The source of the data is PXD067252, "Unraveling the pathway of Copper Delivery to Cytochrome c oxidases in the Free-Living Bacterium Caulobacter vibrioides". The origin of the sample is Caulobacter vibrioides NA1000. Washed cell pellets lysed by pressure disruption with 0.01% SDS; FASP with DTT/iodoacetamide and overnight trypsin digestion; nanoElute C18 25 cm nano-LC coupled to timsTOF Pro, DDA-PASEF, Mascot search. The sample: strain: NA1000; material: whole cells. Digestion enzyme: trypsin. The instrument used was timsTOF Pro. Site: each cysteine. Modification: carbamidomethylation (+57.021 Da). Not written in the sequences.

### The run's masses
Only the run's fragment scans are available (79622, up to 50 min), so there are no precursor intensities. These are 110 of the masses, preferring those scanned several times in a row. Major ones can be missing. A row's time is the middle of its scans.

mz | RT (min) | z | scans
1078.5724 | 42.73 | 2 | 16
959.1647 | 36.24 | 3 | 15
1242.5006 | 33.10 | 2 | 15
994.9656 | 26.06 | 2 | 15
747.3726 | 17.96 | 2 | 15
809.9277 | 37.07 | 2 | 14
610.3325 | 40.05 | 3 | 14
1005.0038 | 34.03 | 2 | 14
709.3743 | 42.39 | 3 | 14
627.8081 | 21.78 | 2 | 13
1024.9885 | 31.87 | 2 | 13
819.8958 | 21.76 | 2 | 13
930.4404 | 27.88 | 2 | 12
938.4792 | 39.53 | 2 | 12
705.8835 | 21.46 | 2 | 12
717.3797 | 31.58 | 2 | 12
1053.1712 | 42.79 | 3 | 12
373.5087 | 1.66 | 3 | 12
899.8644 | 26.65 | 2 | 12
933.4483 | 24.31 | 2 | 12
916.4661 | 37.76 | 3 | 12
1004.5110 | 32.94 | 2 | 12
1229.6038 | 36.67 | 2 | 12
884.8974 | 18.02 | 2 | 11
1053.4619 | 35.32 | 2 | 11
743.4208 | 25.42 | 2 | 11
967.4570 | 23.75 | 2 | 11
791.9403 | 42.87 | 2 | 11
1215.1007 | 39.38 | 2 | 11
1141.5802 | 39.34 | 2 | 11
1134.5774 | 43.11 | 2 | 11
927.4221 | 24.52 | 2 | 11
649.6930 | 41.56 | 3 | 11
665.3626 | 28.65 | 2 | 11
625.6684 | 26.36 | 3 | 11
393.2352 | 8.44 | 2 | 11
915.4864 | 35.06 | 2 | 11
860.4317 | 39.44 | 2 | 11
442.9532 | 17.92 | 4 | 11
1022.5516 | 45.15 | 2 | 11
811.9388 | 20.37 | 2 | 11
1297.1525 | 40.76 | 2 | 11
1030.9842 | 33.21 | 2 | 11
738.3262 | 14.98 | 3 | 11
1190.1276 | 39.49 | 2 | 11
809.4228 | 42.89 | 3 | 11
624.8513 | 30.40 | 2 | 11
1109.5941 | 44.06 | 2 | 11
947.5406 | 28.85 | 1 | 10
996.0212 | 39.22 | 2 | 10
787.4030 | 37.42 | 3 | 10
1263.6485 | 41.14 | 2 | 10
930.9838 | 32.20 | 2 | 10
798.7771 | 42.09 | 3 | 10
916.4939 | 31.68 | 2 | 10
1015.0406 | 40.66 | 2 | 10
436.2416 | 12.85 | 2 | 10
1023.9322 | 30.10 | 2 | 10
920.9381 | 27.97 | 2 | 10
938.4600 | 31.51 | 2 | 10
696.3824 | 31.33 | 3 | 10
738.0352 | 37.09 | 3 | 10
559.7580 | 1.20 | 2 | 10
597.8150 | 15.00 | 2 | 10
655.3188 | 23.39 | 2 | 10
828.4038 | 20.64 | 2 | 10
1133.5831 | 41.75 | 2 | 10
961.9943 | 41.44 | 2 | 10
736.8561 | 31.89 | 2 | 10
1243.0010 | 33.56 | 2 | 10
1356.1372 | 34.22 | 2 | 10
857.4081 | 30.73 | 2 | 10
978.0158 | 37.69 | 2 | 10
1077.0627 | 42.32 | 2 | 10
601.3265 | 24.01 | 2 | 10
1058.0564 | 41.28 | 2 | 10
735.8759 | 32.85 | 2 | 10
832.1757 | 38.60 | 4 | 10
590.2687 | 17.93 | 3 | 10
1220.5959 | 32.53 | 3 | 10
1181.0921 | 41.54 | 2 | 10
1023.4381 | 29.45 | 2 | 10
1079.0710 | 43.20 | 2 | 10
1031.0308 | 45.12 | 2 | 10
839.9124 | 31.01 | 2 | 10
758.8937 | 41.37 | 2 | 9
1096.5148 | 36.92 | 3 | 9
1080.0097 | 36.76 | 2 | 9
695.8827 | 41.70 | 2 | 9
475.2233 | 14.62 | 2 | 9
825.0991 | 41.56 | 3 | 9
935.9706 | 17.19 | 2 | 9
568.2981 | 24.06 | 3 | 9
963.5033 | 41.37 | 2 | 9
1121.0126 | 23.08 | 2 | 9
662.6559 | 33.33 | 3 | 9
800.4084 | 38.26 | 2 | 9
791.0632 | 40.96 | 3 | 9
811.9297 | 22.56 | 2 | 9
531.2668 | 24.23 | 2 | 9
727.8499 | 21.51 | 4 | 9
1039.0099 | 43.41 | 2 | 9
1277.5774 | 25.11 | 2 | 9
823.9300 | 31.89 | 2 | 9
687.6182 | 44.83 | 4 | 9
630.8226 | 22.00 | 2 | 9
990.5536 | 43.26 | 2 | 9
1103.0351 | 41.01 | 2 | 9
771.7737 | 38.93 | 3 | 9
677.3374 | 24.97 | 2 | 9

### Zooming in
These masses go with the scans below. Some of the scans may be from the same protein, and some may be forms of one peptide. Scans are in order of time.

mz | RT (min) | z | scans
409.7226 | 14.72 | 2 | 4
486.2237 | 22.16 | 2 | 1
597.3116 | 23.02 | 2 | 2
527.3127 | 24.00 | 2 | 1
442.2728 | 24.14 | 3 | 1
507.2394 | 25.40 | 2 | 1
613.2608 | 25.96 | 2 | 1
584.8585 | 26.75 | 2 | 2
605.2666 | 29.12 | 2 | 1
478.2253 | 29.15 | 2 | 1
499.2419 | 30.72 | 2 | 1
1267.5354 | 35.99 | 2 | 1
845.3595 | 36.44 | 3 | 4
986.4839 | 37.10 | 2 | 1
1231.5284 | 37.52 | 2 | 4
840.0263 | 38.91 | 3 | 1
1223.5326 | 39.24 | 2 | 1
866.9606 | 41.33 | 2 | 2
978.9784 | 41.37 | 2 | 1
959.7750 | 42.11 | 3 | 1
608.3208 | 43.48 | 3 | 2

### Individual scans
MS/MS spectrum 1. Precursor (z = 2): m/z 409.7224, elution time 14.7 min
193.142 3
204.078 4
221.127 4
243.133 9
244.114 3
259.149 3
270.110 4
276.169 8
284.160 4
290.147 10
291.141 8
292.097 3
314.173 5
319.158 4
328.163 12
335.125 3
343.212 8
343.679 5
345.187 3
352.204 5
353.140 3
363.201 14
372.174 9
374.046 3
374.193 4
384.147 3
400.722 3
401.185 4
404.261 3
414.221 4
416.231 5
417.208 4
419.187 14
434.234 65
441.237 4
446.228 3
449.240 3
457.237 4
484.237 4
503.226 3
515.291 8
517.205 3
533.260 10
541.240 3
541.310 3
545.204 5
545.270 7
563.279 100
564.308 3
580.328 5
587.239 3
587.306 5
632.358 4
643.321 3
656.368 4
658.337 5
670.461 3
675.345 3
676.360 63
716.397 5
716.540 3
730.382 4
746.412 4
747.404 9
Likeliest peptide: AALEASTR (0.95)
Protein: Enoyl-[acyl-carrier-protein] reductase [NADH] (fabI, A0A0H3CEH0)
Peaks accounted for: y2 (276.169); y3 (363.201); y4 (434.234); y5 (563.279); y6 (676.360); y7 (747.404); y3-H2O (345.187); y4-H2O (416.231); y4-NH3 (417.208); y5-H2O (545.270); y7-NH3 (730.382); prec-H2O^2 (400.722); internal LE (243.133); internal ALE (314.173)

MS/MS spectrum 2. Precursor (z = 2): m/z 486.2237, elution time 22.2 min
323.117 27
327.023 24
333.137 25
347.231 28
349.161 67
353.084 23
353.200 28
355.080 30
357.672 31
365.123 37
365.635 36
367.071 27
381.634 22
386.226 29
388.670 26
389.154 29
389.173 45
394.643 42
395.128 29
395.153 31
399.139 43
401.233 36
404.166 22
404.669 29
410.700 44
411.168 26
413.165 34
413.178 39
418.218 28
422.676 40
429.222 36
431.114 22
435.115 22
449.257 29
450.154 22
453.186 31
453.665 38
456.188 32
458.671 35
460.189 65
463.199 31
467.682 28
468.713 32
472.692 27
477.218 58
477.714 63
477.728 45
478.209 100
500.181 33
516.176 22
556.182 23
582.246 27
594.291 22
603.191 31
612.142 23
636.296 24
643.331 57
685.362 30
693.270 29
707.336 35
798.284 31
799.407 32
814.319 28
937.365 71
Likeliest peptide: TYAM[Oxidation]AGWR (0.90)
Protein: Aminotransferase (CCNA_01446, A0A0H3C7C8)
Peaks accounted for: y3 (418.218); y5 (636.296); y6 (707.336); y6-CH4SO (643.331); prec-H2O^2 (477.218); prec-NH3^2 (477.714)

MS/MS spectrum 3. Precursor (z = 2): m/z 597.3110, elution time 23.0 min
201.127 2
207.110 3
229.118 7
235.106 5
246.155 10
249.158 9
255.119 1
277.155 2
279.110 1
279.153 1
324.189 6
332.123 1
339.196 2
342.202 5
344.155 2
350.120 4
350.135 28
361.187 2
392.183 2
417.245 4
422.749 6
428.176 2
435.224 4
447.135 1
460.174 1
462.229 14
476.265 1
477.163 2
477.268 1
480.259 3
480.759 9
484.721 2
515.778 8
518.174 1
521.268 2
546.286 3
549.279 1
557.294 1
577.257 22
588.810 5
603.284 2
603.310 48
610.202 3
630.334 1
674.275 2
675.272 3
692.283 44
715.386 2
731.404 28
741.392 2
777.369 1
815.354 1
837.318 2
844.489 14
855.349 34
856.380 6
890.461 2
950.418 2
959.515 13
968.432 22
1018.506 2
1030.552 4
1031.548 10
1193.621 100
Likeliest peptide: YADLKGEIER (0.99)
Protein: 3-methyl-2-oxobutanoate hydroxymethyltransferase (panB, B8GVL8)
Peaks accounted for: y3 (417.245); y4 (546.286); y5 (603.310); y6 (731.404); y7 (844.489); y7^2 (422.749); y8 (959.515); y8^2 (480.259); y9 (1030.552); y9^2 (515.778); b2 (235.106); b3 (350.135); b7 (777.369); b8 (890.461); b3-H2O (332.123); a2 (207.110); prec (1193.621)

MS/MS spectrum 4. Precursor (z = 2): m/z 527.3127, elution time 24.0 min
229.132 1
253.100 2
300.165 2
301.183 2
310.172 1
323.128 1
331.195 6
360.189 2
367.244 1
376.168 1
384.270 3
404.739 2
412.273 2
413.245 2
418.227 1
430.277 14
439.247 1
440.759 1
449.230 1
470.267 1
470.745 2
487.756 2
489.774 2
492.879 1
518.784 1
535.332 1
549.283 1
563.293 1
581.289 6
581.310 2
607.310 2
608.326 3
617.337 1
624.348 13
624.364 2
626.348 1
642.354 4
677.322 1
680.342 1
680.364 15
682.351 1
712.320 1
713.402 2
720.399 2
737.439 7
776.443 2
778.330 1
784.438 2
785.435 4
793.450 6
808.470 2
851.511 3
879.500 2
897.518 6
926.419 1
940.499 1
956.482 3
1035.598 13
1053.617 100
Likeliest peptide: RLAAPDIAAR (0.99)
Protein: 3-methyl-2-oxobutanoate hydroxymethyltransferase (panB, B8GVL8)
Peaks accounted for: y4 (430.277); y6 (642.354); y7 (713.402); y8 (784.438); y9 (897.518); b4 (412.273); b6 (624.348); b7 (737.439); b8 (808.470); b8^2 (404.739); b9 (879.500); y2-NH3 (229.132); y3-NH3 (300.165); y4-NH3 (413.245); b6-NH3 (607.310); b7-NH3 (720.399); a4 (384.270); a9 (851.511); prec (1053.617)

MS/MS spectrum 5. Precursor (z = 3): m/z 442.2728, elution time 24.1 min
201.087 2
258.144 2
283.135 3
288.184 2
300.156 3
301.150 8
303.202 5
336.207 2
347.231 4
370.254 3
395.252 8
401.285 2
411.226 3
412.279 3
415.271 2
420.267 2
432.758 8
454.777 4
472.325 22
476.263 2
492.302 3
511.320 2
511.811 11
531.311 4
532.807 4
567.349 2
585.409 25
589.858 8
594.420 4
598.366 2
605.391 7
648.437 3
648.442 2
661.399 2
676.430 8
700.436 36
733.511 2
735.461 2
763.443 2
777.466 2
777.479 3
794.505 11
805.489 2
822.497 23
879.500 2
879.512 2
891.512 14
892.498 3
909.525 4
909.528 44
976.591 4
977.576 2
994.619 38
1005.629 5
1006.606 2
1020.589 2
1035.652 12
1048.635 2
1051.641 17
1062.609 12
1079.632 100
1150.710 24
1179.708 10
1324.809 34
Likeliest peptide: RVRPLAESIGVK (0.99)
Protein: Enoyl-[acyl-carrier-protein] reductase [NADH] (fabI, A0A0H3CEH0)
Peaks accounted for: y3 (303.202); b3 (412.279); b6^2 (347.231); b7 (822.497); b8 (909.525); b9^2 (511.811); b10 (1079.632); b11^2 (589.858); y10-H2O (1051.641); y11-H2O (1150.710); b3-NH3 (395.252); b4-NH3 (492.302); b5-NH3 (605.391); b6-NH3 (676.430); b8-H2O (891.512); b8-NH3 (892.498); b10-NH3 (1062.609); b10-H2O^2 (531.311); a7 (794.505); prec (1324.809); internal AE (201.087); internal SIG (258.144); internal PLAE (411.226)

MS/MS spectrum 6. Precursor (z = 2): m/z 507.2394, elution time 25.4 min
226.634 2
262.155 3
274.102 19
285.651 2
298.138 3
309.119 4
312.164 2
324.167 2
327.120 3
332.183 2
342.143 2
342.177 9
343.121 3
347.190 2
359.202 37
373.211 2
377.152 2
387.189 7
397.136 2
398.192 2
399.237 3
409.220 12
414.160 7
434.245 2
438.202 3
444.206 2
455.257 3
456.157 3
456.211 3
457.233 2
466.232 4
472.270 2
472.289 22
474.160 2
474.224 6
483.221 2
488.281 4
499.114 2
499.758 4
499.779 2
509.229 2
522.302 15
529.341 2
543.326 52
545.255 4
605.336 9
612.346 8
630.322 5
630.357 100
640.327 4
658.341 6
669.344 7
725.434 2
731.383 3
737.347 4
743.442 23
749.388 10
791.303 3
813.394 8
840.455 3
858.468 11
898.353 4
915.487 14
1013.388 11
Likeliest peptide: EAGSM[Oxidation]LFSR (0.90)
Protein: Aminotransferase (CCNA_01446, A0A0H3C7C8)
Peaks accounted for: y2 (262.155); y3 (409.220); y4 (522.302); y5 (669.344); y7 (813.394); y7-H2O^2 (398.192); b5-H2O (474.160)

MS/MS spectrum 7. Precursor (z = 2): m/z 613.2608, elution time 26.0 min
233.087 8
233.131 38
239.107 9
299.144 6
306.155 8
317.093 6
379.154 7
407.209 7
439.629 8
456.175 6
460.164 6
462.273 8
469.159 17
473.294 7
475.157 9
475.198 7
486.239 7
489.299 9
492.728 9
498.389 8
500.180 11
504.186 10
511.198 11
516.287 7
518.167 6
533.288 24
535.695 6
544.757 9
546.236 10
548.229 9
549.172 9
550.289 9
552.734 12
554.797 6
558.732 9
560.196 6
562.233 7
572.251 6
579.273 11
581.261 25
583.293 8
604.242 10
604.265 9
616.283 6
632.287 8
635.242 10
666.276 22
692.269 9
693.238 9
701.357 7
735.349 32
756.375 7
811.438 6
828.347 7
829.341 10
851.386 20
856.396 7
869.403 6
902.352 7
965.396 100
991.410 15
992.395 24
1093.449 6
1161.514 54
Likeliest peptide: M[Oxidation]IDDSDLNMR (0.90)
Protein: Uncharacterized protein (CCNA_02025, A0A0H3C9M9)
Peaks accounted for: y2 (306.155); y4 (533.288); y6 (735.349); y8 (965.396); b6 (693.238); b5-H2O (560.196); b8-H2O (902.352); a2 (233.131); prec-CH4SO^2 (581.261); prec-H2O^2 (604.265)

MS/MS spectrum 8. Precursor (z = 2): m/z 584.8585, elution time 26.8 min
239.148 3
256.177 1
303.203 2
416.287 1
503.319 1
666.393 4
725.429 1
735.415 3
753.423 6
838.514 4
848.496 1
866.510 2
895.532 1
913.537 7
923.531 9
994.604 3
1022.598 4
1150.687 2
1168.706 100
Relative to scan 5, the neutral mass is about 156.09 Da lighter. The peaks in common include that scan's y3. Shifted by that mass: scan 5's b3 to 256.177 (b2 here), b7 to 666.393 (b6 here), b8 to 753.423 (b7 here), b10 to 923.531 (b9 here).
Likeliest peptide: VRPLAESIGVK (0.99)
Protein: Enoyl-[acyl-carrier-protein] reductase [NADH] (fabI, A0A0H3CEH0)
Peaks accounted for: y3 (303.203); y4 (416.287); y5 (503.319); y9 (913.537); b2 (256.177); b6 (666.393); b7 (753.423); b8 (866.510); b9 (923.531); b10 (1022.598); y9-H2O (895.532); b2-NH3 (239.148); b7-H2O (735.415); b8-H2O (848.496); a7 (725.429); a8 (838.514); a10 (994.604); prec (1168.706)

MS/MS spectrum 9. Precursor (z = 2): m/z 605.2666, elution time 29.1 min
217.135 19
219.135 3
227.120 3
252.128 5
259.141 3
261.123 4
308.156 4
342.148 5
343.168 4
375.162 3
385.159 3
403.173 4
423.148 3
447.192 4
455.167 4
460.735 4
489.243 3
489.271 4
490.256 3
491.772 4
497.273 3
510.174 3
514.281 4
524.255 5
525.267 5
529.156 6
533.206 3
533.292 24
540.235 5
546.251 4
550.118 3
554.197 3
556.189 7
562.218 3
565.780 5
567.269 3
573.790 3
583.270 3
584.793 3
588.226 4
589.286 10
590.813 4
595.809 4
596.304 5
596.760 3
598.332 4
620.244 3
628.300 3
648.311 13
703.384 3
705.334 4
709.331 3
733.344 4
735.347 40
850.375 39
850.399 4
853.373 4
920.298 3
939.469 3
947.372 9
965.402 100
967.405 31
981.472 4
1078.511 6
Against scan 7, this peptide measures about 15.99 Da lighter. Recurring here: scan 7's y4, y6 and y8.
Likeliest peptide: MIDDSDLNMR (0.99)
Protein: Uncharacterized protein (CCNA_02025, A0A0H3C9M9)
Peaks accounted for: y4 (533.292); y5 (648.311); y6 (735.347); y7 (850.375); y8 (965.402); b5 (562.218); y3-NH3 (403.173); b2-H2O (227.120); b3-H2O (342.148); a2 (217.135); prec-NH3^2 (596.760)

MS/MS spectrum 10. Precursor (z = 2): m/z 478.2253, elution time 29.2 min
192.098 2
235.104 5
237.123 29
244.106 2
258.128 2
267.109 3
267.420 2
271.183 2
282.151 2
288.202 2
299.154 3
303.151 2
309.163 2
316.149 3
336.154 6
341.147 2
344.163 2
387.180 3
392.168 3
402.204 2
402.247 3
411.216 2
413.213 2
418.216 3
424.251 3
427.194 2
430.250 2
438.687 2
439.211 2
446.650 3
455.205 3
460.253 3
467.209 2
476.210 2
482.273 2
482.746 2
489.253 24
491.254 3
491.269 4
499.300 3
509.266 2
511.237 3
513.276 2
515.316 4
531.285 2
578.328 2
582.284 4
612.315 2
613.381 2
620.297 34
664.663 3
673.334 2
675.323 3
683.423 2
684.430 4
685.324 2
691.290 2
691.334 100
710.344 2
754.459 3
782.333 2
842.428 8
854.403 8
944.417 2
Against scan 2, the neutral mass is about 16.00 Da lighter. The peaks in common include that scan's y3. Shifted by that mass: that scan's y5 to 620.297, y6 to 691.334.
Likeliest peptide: TYAMAGWR (0.99)
Protein: Aminotransferase (CCNA_01446, A0A0H3C7C8)
Peaks accounted for: y3 (418.216); y4 (489.253); y5 (620.297); y6 (691.334); y7 (854.403); b3 (336.154); a2 (237.123); internal GW (244.106)

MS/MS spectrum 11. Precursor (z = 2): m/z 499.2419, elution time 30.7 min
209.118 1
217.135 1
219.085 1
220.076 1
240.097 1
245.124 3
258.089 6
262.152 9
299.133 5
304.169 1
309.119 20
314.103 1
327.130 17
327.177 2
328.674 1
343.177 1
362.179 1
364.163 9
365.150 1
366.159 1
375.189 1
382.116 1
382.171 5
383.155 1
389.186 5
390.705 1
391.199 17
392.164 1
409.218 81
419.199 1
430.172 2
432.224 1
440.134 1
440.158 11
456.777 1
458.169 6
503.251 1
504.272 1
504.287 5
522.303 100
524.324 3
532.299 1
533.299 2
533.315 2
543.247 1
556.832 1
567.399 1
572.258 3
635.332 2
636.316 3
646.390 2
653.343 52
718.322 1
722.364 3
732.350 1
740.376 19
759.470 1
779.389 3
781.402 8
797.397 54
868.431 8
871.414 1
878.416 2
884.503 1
Against scan 6, this peptide measures about 16.00 Da lighter. Shared peaks include that scan's y2, y3 and y4. Moved by the same mass: that scan's y5 to 653.343, y7 to 797.397.
Likeliest peptide: EAGSMLFSR (0.99)
Protein: Aminotransferase (CCNA_01446, A0A0H3C7C8)
Peaks accounted for: y2 (262.152); y3 (409.218); y4 (522.303); y5 (653.343); y5^2 (327.177); y6 (740.376); y7 (797.397); y8 (868.431); y2-NH3 (245.124); y5-H2O (635.332); y5-NH3 (636.316); y6-H2O (722.364); y6-NH3^2 (362.179); y7-H2O (779.389); b3-H2O (240.097); b4-H2O (327.130); b5-H2O (458.169); b7-H2O (718.322); internal GSML (389.186)

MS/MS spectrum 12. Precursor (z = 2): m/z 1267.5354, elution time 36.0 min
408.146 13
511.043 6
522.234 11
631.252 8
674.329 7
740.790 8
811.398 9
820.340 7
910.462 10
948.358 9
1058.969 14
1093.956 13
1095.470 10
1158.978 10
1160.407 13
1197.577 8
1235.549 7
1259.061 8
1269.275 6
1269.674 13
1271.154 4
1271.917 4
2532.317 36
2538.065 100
Likeliest peptide: STTGEVVHVDAGFHMMGM[Oxidation]PDAEEA (0.25); else STTGEVVHVDAGFHM[Oxidation]MGMPDAEEA (0.20); else STTGEVVHVDAGFHMM[Oxidation]GMPDAEEA (0.15)
The site of the modification is ambiguous.
Protein: Enoyl-[acyl-carrier-protein] reductase [NADH] (fabI, A0A0H3CEH0), if the peptide is right
Peaks accounted for (top candidate): y6 (631.252); b7 (674.329); b8 (811.398); b9 (910.462); b21^2 (1093.956); y9-H2O (948.358)

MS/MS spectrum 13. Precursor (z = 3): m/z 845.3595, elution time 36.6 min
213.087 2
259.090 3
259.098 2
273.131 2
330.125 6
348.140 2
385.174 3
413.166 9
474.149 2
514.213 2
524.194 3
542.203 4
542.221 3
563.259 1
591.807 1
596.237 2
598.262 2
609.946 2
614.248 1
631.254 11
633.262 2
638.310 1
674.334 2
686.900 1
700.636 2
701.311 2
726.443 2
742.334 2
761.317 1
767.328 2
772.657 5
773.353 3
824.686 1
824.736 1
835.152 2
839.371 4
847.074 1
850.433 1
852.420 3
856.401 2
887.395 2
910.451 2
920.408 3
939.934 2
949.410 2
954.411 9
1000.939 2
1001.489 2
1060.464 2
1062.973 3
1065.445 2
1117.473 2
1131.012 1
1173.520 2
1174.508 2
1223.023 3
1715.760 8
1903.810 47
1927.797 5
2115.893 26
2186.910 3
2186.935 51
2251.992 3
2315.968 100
Likeliest peptide: STTGEVVHVDAGFHM[Oxidation]MGMPDAEEA (0.45); else STTGEVVHVDAGFHMM[Oxidation]GMPDAEEA (0.40)
The site of the modification is ambiguous.
Protein: Enoyl-[acyl-carrier-protein] reductase [NADH] (fabI, A0A0H3CEH0)
Peaks accounted for (top candidate): y3 (348.140); y6 (631.254); b7 (674.334); b9 (910.451); b16 (1715.760); b18 (1903.810); b19^2 (1000.939); b20 (2115.893); b21 (2186.935); b22 (2315.968); b23^2 (1223.023); y3-H2O (330.125); internal PD (213.087); internal EE (259.090); internal PDAE (413.166)

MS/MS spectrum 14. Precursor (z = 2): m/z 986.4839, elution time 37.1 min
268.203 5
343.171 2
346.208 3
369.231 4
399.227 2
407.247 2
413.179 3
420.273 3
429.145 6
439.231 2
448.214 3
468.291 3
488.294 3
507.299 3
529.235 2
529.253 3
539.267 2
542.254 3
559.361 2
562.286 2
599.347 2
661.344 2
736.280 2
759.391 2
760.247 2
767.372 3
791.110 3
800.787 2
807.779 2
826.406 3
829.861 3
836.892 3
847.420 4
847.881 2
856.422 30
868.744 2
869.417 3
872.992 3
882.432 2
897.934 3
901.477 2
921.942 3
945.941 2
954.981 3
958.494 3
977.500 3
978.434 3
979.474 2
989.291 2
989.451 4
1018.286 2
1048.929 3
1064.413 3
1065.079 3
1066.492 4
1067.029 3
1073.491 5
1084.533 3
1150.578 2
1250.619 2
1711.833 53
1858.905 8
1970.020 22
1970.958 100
Likeliest peptide: LM[Oxidation]PNGGSLITM[Oxidation]TYLGSER (0.30); else IM[Oxidation]PNGGSLITM[Oxidation]TYLGSER (0.30)
The sequence fits with Ile and with Leu.
Protein: Enoyl-[acyl-carrier-protein] reductase [NADH] (fabI, A0A0H3CEH0), if the peptide is right
Peaks accounted for (top candidate): y4 (448.214); y9 (1073.491); y16 (1711.833); y16^2 (856.422); b5 (529.253); y16-H2O^2 (847.420); b9-NH3 (882.432); internal PNGGS (413.179)

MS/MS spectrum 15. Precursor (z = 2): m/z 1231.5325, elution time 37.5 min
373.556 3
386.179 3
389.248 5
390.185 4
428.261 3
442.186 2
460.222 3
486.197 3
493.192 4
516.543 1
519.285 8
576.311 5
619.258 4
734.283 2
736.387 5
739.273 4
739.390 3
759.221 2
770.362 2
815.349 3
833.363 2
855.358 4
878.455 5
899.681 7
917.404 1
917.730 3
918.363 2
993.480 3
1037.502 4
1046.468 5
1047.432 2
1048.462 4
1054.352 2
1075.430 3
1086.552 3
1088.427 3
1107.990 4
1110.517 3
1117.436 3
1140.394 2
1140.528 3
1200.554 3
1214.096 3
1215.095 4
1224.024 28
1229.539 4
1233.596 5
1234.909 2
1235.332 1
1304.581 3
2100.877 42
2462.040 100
Likeliest peptide: TM[Oxidation]IPCDVTDDASM[Oxidation]DAAFAEIEK (0.90)
Protein: Enoyl-[acyl-carrier-protein] reductase [NADH] (fabI, A0A0H3CEH0)
Peaks accounted for: y6 (736.387); y8 (878.455); y9 (993.480); y10 (1140.528); y15^2 (815.349); y19 (2100.877); b5 (619.258); b6 (734.283); b7 (833.363); prec (2462.040)

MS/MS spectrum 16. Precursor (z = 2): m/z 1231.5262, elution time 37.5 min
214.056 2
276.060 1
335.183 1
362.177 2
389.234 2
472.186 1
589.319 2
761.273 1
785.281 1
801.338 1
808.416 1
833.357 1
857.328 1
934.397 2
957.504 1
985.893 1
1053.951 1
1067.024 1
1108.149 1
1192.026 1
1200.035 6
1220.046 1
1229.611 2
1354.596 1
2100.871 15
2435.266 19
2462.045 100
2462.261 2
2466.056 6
Likeliest peptide: TM[Oxidation]IPCDVTDDASM[Oxidation]DAAFAEIEK (0.60)
Protein: Enoyl-[acyl-carrier-protein] reductase [NADH] (fabI, A0A0H3CEH0), if the peptide is right
Peaks accounted for: y3 (389.234); y5 (589.319); y19 (2100.871); b3 (362.177); b7 (833.357); b8 (934.397); prec (2462.045)

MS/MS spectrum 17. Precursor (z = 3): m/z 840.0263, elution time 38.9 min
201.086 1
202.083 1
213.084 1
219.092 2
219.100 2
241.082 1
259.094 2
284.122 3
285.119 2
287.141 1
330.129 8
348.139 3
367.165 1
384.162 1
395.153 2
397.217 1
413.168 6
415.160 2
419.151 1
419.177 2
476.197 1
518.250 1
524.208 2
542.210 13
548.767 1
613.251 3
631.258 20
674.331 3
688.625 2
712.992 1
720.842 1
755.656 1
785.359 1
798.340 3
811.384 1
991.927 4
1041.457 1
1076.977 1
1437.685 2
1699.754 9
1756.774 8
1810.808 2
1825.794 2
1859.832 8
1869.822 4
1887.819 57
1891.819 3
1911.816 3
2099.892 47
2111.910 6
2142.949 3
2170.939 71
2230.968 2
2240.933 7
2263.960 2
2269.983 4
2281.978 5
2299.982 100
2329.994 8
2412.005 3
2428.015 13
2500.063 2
Likeliest peptide: STTGEVVHVDAGFHMMGMPDAEEA (0.99)
Protein: Enoyl-[acyl-carrier-protein] reductase [NADH] (fabI, A0A0H3CEH0)
Peaks accounted for: y2 (219.100); y3 (348.139); y4 (419.177); y6 (631.258); y22 (2329.994); b5 (476.197); b7 (674.331); b8 (811.384); b11^2 (548.767); b14 (1437.685); b16 (1699.754); b17 (1756.774); b18 (1887.819); b20 (2099.892); b21 (2170.939); b22 (2299.982); y2-H2O (201.086); y3-H2O (330.129); y6-H2O (613.251); b18-H2O (1869.822); b20-H2O^2 (1041.457); b21-H2O^2 (1076.977); b22-H2O (2281.978); a18 (1859.832); a21 (2142.949); internal EE-H2O (241.082); internal EE (259.094); internal PDA (284.122); internal PDAE (413.168); internal PDAEE (542.210)

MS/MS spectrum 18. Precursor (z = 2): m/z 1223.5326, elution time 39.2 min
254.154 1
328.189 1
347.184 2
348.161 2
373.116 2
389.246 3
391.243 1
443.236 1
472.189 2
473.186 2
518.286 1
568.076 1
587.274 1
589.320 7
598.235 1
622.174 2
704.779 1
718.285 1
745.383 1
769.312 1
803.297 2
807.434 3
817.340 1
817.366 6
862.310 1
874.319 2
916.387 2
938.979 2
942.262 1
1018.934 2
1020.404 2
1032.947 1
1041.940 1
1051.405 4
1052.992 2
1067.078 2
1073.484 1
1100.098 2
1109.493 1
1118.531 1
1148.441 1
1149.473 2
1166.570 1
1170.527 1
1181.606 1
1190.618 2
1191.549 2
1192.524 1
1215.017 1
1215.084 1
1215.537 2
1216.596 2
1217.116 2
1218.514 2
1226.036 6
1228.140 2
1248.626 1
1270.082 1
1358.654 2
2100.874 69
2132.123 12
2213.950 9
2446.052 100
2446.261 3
Against scan 15, this peptide measures about 16.00 Da lighter. Recurring here: scan 15's y19. Moved by the same mass: that scan's b6 to 718.285, b7 to 817.366.
Likeliest peptide: TMIPCDVTDDASM[Oxidation]DAAFAEIEK (0.90)
Protein: Enoyl-[acyl-carrier-protein] reductase [NADH] (fabI, A0A0H3CEH0)
Peaks accounted for: y3 (389.246); y4 (518.286); y5 (589.320); y7 (807.434); y19 (2100.874); y20 (2213.950); b4 (443.236); b6 (718.285); b7 (817.366); b10 (1148.441); y19-H2O^2 (1041.940); prec-NH3^2 (1215.017); prec (2446.052); internal PCD (373.116); internal PCDV (472.189)

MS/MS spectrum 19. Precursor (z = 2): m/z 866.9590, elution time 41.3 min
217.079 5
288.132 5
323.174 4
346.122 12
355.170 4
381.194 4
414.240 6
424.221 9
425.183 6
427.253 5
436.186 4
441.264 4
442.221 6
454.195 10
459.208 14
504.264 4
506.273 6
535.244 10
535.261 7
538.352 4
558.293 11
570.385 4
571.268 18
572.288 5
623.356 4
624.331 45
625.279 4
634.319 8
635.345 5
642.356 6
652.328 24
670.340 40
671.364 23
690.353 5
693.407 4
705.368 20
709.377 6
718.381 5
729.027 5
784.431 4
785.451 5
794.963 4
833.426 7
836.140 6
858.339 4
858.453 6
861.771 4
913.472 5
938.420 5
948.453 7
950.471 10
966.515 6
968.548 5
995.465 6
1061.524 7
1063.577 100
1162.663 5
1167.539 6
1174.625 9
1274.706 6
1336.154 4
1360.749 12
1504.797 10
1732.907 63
Likeliest peptide: VESGPTVPETIAYLTR (0.90)
Protein: 3-methyl-2-oxobutanoate hydroxymethyltransferase (panB, B8GVL8)
Peaks accounted for: y5 (623.356); y8 (966.515); y9 (1063.577); y10 (1162.663); y12 (1360.749); y13^2 (709.377); y14 (1504.797); b6 (571.268); b7 (670.340); b7-H2O (652.328); prec-NH3^2 (858.453); prec (1732.907)
Probably co-isolated: DTEIVLLDQAQMTVR [z=2] - b3 (346.122); b4 (459.208); y4 (506.273); b6 (671.364); y6 (705.368); y7 (833.426); y8 (948.453); y10 (1174.625)

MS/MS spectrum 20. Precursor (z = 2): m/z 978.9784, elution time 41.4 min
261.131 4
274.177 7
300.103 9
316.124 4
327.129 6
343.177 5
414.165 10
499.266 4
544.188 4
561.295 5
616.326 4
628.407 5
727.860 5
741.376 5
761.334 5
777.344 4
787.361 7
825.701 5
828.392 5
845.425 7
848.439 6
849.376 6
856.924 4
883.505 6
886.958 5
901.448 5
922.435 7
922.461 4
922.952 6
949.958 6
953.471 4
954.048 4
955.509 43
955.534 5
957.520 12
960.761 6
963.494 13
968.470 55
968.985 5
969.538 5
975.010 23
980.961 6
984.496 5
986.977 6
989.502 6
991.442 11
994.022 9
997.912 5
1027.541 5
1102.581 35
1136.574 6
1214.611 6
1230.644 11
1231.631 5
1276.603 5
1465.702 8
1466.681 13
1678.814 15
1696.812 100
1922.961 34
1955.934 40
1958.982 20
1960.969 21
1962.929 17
Likeliest peptide: LM[Oxidation]PN[Deamidated]GGSLITMTYLGSER (0.15); else IM[Oxidation]PN[Deamidated]GGSLITMTYLGSER (0.15)
The sequence fits with Ile and with Leu.
Protein: Enoyl-[acyl-carrier-protein] reductase [NADH] (fabI, A0A0H3CEH0), if the peptide is right
Peaks accounted for (top candidate): y5 (561.295); y16 (1696.812); y17^2 (922.435); b8 (787.361); y16-H2O (1678.814)

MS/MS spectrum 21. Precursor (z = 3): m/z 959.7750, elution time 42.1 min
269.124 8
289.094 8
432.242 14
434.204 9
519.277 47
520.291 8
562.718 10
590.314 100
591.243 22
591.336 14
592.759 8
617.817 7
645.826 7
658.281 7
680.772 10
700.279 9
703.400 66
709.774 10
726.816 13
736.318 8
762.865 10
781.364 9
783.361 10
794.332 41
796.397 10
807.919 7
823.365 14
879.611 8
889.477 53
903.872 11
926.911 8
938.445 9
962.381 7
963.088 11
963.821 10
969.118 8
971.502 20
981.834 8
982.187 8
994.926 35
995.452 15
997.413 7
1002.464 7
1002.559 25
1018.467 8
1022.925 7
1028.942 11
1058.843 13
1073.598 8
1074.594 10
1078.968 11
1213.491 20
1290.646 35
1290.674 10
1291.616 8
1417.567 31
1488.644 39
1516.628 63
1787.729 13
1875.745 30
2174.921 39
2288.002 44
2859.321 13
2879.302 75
Likeliest peptide: AFSAM[Oxidation]KEDTSM[Oxidation]EGVAGCALWLASDLGK (0.99)
Protein: Enoyl-[acyl-carrier-protein] reductase [NADH] (fabI, A0A0H3CEH0)
Peaks accounted for: y4 (432.242); y5 (519.277); y6 (590.314); y7 (703.400); y8 (889.477); y9 (1002.559); y10 (1073.598); y12 (1290.646); y12^2 (645.826); b7 (781.364); b9 (997.413); b12^2 (680.772); b13 (1417.567); b14 (1516.628); b15^2 (794.332); b18 (1875.745); b19^2 (994.926); b20 (2174.921); b21 (2288.002); b11-H2O (1213.491); b13-H2O^2 (700.279); b20-H2O^2 (1078.968); prec-CH4SO^3 (938.445); internal AGC (289.094); internal SAM[Oxidation]K (434.204); y10 13C (1074.594)

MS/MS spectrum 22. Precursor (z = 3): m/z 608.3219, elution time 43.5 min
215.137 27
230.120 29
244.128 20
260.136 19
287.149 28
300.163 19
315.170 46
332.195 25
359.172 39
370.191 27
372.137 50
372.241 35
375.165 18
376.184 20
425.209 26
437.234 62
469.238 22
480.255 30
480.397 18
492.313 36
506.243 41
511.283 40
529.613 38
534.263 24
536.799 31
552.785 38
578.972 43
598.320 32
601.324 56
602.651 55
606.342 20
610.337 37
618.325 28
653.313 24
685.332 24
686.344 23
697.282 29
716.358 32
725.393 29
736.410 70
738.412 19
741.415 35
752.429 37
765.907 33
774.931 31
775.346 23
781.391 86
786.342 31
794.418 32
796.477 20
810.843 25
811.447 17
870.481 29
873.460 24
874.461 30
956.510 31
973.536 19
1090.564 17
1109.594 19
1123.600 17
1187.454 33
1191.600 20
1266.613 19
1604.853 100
Likeliest peptide: AFGTIDFVVHSVAFANK (0.90)
Protein: Enoyl-[acyl-carrier-protein] reductase [NADH] (fabI, A0A0H3CEH0)
Peaks accounted for: y3 (332.195); y7 (736.410); y8 (873.460); y8^2 (437.234); y15 (1604.853); y2-NH3 (244.128); y3-NH3 (315.170); y11-NH3^2 (601.324); y14-NH3^2 (765.907); y15-NH3^2 (794.418); b4-H2O (359.172); prec-NH3^3 (602.651)

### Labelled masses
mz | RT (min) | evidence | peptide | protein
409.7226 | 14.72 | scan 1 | AALEASTR | fabI
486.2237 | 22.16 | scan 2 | TYAM[Oxidation]AGWR | Aminotransferase (A0A0H3C7C8)
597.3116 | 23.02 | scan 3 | YADLKGEIER | panB
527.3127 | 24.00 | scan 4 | RLAAPDIAAR | panB
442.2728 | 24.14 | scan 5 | RVRPLAESIGVK | fabI
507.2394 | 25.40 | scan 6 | EAGSM[Oxidation]LFSR | Aminotransferase (A0A0H3C7C8)
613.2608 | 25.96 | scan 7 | M[Oxidation]IDDSDLNMR | Uncharacterized protein (A0A0H3C9M9)
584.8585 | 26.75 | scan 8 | VRPLAESIGVK | fabI
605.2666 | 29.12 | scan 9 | MIDDSDLNMR | Uncharacterized protein (A0A0H3C9M9)
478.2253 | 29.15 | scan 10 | TYAMAGWR | Aminotransferase (A0A0H3C7C8)
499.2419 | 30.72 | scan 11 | EAGSMLFSR | Aminotransferase (A0A0H3C7C8)
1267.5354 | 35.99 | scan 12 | STTGEVVHVDAGFHMMGM[Oxidation]PDAEEA (only a guess) | fabI, if the peptide is right
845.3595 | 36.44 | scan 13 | STTGEVVHVDAGFHM[Oxidation]MGMPDAEEA (site uncertain) | fabI
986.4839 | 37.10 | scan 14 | LM[Oxidation]PNGGSLITM[Oxidation]TYLGSER (only a guess) | fabI, if the peptide is right
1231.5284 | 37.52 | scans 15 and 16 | TM[Oxidation]IPCDVTDDASM[Oxidation]DAAFAEIEK | fabI
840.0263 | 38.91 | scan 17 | STTGEVVHVDAGFHMMGMPDAEEA | fabI
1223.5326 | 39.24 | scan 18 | TMIPCDVTDDASM[Oxidation]DAAFAEIEK | fabI
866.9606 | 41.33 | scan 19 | VESGPTVPETIAYLTR | panB
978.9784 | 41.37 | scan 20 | LM[Oxidation]PN[Deamidated]GGSLITMTYLGSER (only a guess) | fabI, if the peptide is right
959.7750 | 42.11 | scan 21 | AFSAM[Oxidation]KEDTSM[Oxidation]EGVAGCALWLASDLGK | fabI
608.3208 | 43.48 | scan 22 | AFGTIDFVVHSVAFANK | fabI

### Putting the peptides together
- Scans 1, 5, 8, 13, 15, 17, 18, 21 and 22: 7 peptides of Enoyl-[acyl-carrier-protein] reductase [NADH] (fabI, A0A0H3CEH0). These scans cover residues 56-106, 173-180 and 221-271 of its 271 residues. Scans 12, 14, 16 and 20 may belong here too.
- Scans 2, 6, 10 and 11: 2 peptides of Aminotransferase (CCNA_01446, A0A0H3C7C8). These scans cover residues 240-247 and 335-343 of its 406 residues.
- Scans 3, 4 and 19: 3 peptides of 3-methyl-2-oxobutanoate hydroxymethyltransferase (panB, B8GVL8). These scans cover residues 11-20, 121-136 and 240-249 of its 275 residues.